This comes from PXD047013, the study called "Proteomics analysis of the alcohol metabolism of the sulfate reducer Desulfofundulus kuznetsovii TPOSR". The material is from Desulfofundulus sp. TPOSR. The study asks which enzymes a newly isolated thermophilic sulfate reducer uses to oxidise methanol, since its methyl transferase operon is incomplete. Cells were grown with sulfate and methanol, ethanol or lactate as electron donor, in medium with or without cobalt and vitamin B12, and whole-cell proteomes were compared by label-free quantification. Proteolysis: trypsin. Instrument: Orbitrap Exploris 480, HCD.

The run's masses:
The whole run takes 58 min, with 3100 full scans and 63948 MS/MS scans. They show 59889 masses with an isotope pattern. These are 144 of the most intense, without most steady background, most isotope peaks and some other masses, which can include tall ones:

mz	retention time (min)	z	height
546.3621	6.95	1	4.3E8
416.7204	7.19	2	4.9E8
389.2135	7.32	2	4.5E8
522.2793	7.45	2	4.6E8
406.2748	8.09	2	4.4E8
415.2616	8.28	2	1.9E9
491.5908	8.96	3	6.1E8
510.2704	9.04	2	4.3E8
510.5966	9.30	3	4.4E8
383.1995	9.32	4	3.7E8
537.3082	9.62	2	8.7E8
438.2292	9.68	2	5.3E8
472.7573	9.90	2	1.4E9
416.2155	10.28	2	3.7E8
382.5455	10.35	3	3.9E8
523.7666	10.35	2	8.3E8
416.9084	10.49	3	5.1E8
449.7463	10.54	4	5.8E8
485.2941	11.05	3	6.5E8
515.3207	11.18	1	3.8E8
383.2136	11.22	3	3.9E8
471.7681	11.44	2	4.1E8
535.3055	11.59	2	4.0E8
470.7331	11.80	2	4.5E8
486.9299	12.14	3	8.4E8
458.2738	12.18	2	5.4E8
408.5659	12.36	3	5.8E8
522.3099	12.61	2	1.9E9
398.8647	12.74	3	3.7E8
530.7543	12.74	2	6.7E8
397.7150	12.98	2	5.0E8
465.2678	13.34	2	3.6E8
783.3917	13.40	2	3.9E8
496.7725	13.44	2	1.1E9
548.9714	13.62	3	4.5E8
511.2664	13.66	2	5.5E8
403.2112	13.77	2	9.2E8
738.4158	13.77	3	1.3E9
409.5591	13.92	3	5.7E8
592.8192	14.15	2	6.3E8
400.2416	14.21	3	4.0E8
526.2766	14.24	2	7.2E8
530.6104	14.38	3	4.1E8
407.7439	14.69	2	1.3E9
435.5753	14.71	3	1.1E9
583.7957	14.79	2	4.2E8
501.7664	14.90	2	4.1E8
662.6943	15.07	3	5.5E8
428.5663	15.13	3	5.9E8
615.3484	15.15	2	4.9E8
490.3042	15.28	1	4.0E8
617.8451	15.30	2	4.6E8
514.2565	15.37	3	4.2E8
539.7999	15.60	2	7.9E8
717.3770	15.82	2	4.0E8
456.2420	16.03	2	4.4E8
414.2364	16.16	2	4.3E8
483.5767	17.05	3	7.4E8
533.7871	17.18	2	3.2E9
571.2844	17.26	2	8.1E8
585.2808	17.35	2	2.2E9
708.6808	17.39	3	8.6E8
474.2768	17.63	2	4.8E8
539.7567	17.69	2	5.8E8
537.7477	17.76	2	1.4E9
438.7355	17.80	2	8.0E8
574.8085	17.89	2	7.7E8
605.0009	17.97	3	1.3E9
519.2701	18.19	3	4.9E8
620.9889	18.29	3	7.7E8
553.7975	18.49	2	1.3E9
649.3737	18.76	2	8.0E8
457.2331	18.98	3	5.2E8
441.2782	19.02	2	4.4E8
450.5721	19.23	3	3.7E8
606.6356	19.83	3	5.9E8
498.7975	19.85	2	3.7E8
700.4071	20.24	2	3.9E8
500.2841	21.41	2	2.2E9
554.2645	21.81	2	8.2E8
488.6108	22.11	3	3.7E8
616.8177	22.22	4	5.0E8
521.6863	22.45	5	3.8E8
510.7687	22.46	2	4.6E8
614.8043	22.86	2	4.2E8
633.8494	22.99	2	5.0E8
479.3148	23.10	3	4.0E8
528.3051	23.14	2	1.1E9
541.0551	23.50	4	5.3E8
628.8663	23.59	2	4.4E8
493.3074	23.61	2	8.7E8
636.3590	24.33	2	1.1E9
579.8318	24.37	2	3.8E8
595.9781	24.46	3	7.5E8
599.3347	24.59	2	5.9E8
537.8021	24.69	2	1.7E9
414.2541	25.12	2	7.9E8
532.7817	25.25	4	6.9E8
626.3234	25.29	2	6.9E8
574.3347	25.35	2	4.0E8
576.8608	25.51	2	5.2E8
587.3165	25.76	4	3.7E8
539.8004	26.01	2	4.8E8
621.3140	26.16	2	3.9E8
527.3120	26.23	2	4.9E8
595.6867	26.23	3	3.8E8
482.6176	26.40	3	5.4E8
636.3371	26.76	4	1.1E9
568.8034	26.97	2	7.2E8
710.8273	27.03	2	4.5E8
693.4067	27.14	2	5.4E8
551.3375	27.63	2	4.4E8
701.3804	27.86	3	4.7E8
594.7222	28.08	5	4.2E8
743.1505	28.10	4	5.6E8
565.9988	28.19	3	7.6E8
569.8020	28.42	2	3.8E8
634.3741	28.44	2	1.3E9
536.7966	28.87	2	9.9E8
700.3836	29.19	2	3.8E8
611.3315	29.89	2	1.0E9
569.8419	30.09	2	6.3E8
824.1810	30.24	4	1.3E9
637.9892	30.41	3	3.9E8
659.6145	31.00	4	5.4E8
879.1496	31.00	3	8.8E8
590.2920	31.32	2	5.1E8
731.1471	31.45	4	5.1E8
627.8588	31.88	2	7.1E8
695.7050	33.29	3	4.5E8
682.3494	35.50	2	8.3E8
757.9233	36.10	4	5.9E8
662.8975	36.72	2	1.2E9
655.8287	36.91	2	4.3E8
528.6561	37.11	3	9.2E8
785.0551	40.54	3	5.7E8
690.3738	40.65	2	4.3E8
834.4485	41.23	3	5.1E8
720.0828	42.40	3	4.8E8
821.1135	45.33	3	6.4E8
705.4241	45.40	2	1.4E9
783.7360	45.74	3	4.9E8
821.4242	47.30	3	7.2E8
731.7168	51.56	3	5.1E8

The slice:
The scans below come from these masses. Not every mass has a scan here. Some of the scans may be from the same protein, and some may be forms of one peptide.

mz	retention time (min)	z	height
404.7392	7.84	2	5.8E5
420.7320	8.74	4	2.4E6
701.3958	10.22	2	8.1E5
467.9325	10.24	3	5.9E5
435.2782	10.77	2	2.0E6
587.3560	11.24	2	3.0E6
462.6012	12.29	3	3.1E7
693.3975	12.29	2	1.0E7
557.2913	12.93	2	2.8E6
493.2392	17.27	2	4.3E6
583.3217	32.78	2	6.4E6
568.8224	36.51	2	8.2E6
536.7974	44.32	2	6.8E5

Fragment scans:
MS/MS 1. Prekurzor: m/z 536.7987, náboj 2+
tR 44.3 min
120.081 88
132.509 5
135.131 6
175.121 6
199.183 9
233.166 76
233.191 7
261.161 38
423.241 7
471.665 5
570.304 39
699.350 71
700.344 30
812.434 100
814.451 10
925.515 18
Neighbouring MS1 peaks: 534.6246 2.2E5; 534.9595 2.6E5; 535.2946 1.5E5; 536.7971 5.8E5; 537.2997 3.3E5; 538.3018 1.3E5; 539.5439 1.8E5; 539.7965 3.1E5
Call: FLIEFFTR (confidence 99%)
Assignments: y6 at 812.434, immonium F at 120.081, a2 at 233.166, y5 at 699.350, y4 at 570.304, b2 at 261.161, y7 at 925.515, y3 at 423.241, y1 at 175.121

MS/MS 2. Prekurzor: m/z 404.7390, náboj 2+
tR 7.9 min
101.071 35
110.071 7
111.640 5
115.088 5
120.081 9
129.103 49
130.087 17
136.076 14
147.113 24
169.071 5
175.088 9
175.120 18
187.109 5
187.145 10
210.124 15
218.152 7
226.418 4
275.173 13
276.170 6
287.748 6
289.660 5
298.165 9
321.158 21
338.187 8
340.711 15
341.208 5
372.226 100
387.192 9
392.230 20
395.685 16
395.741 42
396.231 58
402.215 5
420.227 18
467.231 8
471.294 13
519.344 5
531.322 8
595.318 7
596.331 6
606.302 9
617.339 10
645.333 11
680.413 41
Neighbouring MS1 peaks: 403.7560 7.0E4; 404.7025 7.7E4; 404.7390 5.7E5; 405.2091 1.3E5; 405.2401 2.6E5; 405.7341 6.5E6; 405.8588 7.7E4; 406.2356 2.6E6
Call: no peptide assigned

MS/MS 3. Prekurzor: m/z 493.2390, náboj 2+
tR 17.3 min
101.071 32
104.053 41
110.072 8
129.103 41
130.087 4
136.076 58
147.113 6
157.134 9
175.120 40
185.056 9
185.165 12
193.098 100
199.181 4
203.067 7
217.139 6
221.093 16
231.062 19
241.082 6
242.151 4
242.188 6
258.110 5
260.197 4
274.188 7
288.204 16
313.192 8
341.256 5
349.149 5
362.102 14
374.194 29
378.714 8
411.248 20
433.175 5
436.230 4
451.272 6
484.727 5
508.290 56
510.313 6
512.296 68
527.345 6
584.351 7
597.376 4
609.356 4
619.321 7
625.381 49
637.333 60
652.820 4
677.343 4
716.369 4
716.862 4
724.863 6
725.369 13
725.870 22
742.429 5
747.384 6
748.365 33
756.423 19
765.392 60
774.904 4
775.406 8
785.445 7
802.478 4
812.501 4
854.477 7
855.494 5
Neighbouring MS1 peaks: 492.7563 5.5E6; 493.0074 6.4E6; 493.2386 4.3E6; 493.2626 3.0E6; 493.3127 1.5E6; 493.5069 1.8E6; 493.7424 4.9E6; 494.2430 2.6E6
Call: GYQEGYLR (confidence 90%)
Assignments: a2 at 193.098, y5 at 637.333, y6 at 765.392, immonium Y at 136.076, y4 at 508.290, y1 at 175.120, y6-NH3 at 748.365, immonium Q at 101.071, y6-H2O^2 at 374.194, b2 at 221.093, y2 at 288.204, y5-H2O at 619.321, y3 at 451.272, y6-H2O at 747.384, b3 at 349.149, internal QE at 258.110, precursor-NH3^2 at 484.727

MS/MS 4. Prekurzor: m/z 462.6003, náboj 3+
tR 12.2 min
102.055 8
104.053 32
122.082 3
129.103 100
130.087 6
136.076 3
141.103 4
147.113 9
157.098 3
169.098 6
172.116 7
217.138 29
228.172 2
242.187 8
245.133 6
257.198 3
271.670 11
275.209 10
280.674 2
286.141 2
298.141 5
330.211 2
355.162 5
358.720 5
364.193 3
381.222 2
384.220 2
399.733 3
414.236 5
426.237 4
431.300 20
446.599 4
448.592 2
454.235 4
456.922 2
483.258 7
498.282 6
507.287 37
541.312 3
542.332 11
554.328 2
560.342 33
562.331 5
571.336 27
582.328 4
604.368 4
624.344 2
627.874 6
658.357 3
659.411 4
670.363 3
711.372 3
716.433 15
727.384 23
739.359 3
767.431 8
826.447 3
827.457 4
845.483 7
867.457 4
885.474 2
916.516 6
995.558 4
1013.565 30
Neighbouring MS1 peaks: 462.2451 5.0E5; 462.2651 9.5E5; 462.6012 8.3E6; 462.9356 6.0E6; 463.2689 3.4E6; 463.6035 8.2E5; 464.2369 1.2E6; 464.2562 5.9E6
Call: MLKPAEGVEGVKK (confidence 99%)
Assignments: y1-H2O at 129.103, y10^2 at 507.287, y5 at 560.342, immonium M at 104.053, y10 at 1013.565, a2 at 217.138, y11^2 at 571.336, b7 at 727.384, y4 at 431.300, y7 at 716.433, y5-H2O at 542.332, y5-H2O^2 at 271.670, y2 at 275.209, y1 at 147.113, immonium E at 102.055, internal LK at 242.187, y8 at 845.483, y12^2 at 627.874, y10-H2O^2 at 498.282, y9 at 916.516, internal PA at 169.098, b2 at 245.133, y1-NH3 at 130.087, y7^2 at 358.720, y11-H2O^2 at 562.331, internal PAEG at 355.162, internal PAE at 298.141, y8-H2O^2 at 414.236, y6 at 659.411, internal PAEGV at 454.235, internal PA-CO at 141.103, y8-H2O at 827.457, y10-H2O at 995.558, internal KPAE at 426.237, b8 at 826.447, b7^2 at 364.193, internal GV at 157.098, b6 at 670.363, y2-H2O at 257.198, b5 at 541.312, internal VK at 228.172, y5^2 at 280.674, y6^2 at 330.211, precursor-NH3^3 at 456.922, internal EGV at 286.141

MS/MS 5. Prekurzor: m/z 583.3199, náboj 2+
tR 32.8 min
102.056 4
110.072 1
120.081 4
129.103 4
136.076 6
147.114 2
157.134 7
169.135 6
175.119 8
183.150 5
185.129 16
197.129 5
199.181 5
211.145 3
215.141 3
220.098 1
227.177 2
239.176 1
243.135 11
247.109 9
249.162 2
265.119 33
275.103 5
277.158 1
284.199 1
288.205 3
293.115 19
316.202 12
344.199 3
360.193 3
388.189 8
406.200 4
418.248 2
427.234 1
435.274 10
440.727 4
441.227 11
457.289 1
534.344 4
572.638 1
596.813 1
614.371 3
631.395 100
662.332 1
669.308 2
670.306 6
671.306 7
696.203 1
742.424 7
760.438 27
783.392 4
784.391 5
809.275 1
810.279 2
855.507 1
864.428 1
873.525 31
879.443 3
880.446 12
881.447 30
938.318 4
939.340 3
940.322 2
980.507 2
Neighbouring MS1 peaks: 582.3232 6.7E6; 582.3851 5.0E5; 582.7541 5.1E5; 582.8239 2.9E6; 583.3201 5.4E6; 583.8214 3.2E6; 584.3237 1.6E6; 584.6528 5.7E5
Call: EYLEPVFIR (confidence 99%)
Assignments: y5 at 631.395, a2 at 265.119, y7 at 873.525, y6 at 760.438, b2 at 293.115, y5^2 at 316.202, internal LE at 243.135, y3 at 435.274, y1 at 175.119, b3-H2O at 388.189, y6-H2O at 742.424, internal PV-CO at 169.135, immonium Y at 136.076, b2-H2O at 275.103, internal PV at 197.129, b3 at 406.200, immonium F at 120.081, y4 at 534.344, a1 at 102.056, y5-NH3 at 614.371, internal PVF at 344.199, y2 at 288.205, internal LE-CO at 215.141, y3-NH3 at 418.248, internal YL-CO at 249.162, y7-H2O at 855.507, internal YL at 277.158

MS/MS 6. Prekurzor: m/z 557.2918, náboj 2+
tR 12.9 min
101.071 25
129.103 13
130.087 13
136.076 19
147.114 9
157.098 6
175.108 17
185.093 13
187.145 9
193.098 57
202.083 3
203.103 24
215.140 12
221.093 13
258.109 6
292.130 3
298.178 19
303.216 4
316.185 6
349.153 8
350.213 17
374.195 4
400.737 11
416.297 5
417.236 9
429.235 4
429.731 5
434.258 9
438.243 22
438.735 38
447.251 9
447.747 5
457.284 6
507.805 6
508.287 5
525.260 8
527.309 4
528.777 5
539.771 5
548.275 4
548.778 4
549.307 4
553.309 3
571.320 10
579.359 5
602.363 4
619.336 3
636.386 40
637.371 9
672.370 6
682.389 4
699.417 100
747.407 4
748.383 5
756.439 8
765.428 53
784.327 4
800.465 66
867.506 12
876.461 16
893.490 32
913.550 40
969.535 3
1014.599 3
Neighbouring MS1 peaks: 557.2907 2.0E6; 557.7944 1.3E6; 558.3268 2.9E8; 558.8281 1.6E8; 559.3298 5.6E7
Compared with scan 3, the neutral mass is about 128.11 Da heavier. The peaks in common include that scan's b2 and b3. Shifted by that mass: scan 3's y4 to 636.386 (y5 here), y5 to 765.428 (y6 here), y6 to 893.490 (y7 here).
Call: GYQEGYLRK (confidence 99%)
Assignments: a2 at 193.098, y6 at 765.428, y5 at 636.386, y7-NH3^2 at 438.735, y7 at 893.490, immonium Q at 101.071, y7-H2O^2 at 438.243, immonium Y at 136.076, y7-NH3 at 876.461, b2 at 221.093, y1-NH3 at 130.087, y1-H2O at 129.103, y7^2 at 447.251, y1 at 147.114, b3 at 349.153, y3 at 416.297, y4 at 579.359, y8^2 at 528.777, precursor-NH3^2 at 548.778, y2 at 303.216

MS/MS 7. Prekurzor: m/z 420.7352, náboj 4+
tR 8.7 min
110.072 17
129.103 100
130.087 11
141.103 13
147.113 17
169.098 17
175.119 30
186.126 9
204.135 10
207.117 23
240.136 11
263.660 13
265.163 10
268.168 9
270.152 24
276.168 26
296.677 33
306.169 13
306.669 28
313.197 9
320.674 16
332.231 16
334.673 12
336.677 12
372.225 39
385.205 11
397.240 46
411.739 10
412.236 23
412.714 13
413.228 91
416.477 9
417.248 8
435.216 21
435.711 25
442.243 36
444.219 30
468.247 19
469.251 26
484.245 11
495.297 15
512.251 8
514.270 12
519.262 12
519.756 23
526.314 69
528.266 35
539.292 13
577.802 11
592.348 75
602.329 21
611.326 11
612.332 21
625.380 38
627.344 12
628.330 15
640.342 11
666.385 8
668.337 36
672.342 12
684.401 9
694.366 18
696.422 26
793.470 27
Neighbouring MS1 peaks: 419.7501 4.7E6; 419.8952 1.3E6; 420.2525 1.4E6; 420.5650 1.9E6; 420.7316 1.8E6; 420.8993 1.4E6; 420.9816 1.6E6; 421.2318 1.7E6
Call: RKNTGDNTPAVIHTR (confidence 90%)
Assignments: y3 at 413.228, y4 at 526.314, y7^2 at 397.240, y5 at 625.380, b10^2 at 528.266, y1 at 175.119, b8^2 at 444.219, y7 at 793.470, y2 at 276.168, y6 at 696.422, b8-NH3^2 at 435.711, y3^2 at 207.117, b10-NH3^2 at 519.756, b8-H2O^2 at 435.216, b13-NH3^2 at 694.366, internal PA at 169.098, immonium H at 110.072, internal PA-CO at 141.103, y4^2 at 263.660, b10-H2O^2 at 519.262, b6^2 at 336.677, b6 at 672.342, b11^2 at 577.802, y7^3 at 265.163, y5^2 at 313.197, precursor-NH3^4 at 416.477, internal PAV at 268.168

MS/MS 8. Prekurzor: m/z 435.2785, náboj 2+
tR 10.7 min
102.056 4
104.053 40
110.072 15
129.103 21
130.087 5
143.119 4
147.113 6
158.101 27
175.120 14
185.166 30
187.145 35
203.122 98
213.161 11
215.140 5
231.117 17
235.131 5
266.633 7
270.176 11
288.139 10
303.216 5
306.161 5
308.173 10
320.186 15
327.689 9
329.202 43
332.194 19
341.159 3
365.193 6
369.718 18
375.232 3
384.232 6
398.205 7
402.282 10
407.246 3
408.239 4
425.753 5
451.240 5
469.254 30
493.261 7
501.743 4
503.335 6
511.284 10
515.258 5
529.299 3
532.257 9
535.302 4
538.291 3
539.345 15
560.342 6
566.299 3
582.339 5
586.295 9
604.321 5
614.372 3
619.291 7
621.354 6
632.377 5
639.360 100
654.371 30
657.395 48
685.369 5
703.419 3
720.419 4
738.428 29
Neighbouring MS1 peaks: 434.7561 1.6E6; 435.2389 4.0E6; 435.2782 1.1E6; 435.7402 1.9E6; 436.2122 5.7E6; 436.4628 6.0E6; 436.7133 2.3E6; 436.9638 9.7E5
Call: unidentified

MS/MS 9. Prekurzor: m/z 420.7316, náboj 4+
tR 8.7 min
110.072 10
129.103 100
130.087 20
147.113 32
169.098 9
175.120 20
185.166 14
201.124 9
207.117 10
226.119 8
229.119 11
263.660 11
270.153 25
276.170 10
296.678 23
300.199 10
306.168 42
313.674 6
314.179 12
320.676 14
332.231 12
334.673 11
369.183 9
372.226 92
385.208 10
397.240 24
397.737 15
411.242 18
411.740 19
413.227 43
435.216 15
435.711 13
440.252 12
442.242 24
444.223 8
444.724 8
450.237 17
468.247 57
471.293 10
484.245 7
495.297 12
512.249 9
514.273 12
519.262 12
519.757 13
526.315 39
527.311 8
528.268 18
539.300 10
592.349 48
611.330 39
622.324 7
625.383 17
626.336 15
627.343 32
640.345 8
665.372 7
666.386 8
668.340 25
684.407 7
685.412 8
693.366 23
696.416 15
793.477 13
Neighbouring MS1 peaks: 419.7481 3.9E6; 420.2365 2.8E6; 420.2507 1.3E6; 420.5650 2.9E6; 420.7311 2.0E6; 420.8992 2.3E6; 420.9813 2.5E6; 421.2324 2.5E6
The same precursor as scan 7 and at about the same time. The peaks in common include that scan's y3, y3^2, y4, y4^2, y5, y6, y7 and y7^2.
Call: RKNTGDNTPAVIHTR (confidence 99%)
Assignments: y3 at 413.227, y4 at 526.315, y7^2 at 397.240, y1 at 175.120, b10^2 at 528.268, y5 at 625.383, b8-H2O^2 at 435.216, y6 at 696.416, y7 at 793.477, b10-NH3^2 at 519.757, b8-NH3^2 at 435.711, b10-H2O^2 at 519.262, y4^2 at 263.660, immonium H at 110.072, y2 at 276.170, y3^2 at 207.117, b8^2 M+1 at 444.724, b8^2 at 444.223

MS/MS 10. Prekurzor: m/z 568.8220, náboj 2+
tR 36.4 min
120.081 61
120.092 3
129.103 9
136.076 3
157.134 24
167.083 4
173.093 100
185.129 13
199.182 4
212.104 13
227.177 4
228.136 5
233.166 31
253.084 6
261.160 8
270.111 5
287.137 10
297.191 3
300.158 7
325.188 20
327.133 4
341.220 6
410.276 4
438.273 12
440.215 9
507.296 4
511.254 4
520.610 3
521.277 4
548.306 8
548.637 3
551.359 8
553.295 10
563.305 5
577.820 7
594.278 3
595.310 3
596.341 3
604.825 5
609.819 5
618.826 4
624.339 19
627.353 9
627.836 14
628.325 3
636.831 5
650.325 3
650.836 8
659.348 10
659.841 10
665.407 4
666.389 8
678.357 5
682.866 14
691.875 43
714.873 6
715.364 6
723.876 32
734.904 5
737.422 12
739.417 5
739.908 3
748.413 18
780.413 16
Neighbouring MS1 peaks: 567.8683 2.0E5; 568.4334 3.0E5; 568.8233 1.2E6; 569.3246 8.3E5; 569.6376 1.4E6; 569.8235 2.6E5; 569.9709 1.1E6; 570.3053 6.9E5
Call: TAINLYEKGK (confidence 90%)
Assignments: b2 at 173.093, y5 at 624.339, y6 at 737.422, b6-NH3 at 659.348, y1-H2O at 129.103, internal INL at 341.220, immonium Y at 136.076

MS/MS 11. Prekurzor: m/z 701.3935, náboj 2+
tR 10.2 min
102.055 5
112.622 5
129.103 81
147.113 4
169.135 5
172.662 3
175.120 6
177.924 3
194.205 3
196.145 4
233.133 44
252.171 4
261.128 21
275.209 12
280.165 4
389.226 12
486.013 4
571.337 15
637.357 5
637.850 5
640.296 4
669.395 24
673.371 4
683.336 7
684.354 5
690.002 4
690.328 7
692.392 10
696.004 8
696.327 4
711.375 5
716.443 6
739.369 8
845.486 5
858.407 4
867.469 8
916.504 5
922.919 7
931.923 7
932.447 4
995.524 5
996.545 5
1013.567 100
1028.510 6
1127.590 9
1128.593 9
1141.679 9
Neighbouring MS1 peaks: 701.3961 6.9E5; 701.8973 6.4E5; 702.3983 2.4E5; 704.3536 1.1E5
Relative to scan 4, the neutral mass is about 15.99 Da heavier. Recurring here: scan 4's y1, y2, y7, y8, y9, y10 and y11^2. Shifted by that mass: that scan's b2 to 261.128.
Call: M(ox)LKPAEGVEGVKK (confidence 99%)
Assignments: y10 at 1013.567, y1-H2O at 129.103, a2 at 233.133, precursor-CH4SO^2 at 669.395, b2 at 261.128, y11^2 at 571.337, b3 at 389.226, y2 at 275.209, precursor-H2O^2 at 692.392, b11 M+1 at 1128.593, y11 at 1141.679, b11 at 1127.590, b10 at 1028.510, y7 at 716.443, y8 at 845.486, y9 at 916.504, y10-NH3 at 996.545, immonium E at 102.055, y1 at 147.113

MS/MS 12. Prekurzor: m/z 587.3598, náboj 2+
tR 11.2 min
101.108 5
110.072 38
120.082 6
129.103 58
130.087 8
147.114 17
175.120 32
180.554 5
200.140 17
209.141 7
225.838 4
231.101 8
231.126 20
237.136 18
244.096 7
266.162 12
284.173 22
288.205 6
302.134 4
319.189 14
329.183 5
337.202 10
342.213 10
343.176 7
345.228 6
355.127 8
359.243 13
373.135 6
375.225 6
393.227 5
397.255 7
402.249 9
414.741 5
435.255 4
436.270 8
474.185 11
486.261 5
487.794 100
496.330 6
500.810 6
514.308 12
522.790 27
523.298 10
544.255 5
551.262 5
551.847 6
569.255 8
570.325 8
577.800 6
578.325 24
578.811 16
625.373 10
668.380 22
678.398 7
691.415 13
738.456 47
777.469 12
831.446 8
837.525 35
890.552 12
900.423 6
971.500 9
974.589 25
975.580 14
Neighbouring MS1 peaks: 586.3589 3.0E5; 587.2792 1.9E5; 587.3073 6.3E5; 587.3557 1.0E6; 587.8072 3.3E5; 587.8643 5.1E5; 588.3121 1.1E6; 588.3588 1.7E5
Call: AKHVLEVLHK (confidence 99%)
Assignments: y8^2 at 487.794, y1-H2O at 129.103, y6 at 738.456, immonium H at 110.072, y7 at 837.525, y8 at 974.589, y2 at 284.173, internal HV at 237.136, y1 at 147.114, b2 at 200.140, b3-H2O at 319.189, b9^2 at 514.308, b8 at 890.552, b7 at 777.469, y2-H2O at 266.162, b3 at 337.202, y5 at 625.373, b4 at 436.270, y1-NH3 at 130.087, y3 at 397.255, internal HV-CO at 209.141, b6 at 678.398, y9^2 at 551.847, y4 at 496.330, immonium K at 101.108

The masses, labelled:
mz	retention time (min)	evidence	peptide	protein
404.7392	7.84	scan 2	not assigned	-
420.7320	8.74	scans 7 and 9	RKNTGDNTPAVIHTR	Fumarate hydratase subunit alpha (A0A1M6BKT2)
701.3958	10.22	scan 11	M(ox)LKPAEGVEGVKK	Fumarate hydratase subunit alpha (A0A1M6BKT2)
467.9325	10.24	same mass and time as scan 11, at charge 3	M(ox)LKPAEGVEGVKK	Fumarate hydratase subunit alpha (A0A1M6BKT2)
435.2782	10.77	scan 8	not assigned	-
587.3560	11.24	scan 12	AKHVLEVLHK	Uncharacterized protein (A0A1M6II45)
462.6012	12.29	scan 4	MLKPAEGVEGVKK	Fumarate hydratase subunit alpha (A0A1M6BKT2)
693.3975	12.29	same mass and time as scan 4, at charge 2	MLKPAEGVEGVKK	Fumarate hydratase subunit alpha (A0A1M6BKT2)
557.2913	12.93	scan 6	GYQEGYLRK	Fumarate hydratase subunit alpha (A0A1M6BKT2)
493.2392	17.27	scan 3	GYQEGYLR	Fumarate hydratase subunit alpha (A0A1M6BKT2)
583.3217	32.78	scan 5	EYLEPVFIR	Thymidylate synthase (A0A1M6IZ61)
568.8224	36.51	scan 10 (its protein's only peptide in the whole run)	TAINLYEKGK	Repressor LexA (A0A1M6KEX5) (rests on one peptide)
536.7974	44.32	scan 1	FLIEFFTR	Uncharacterized protein (A0A1M6II45)

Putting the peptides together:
- Scans 1 and 12: 2 peptides of Uncharacterized protein (SAMN02745219_02334, A0A1M6II45, Desulfofundulus thermosubterraneus). These scans cover residues 76-83 and 91-100 of its 114 residues.
- Scans 3, 4, 6, 7, 9 and 11: 4 peptides of Fumarate hydratase subunit alpha (SAMN02745219_00424, A0A1M6BKT2, Desulfofundulus thermosubterraneus). These scans cover residues 100-108, 117-131 and 157-169 of its 280 residues.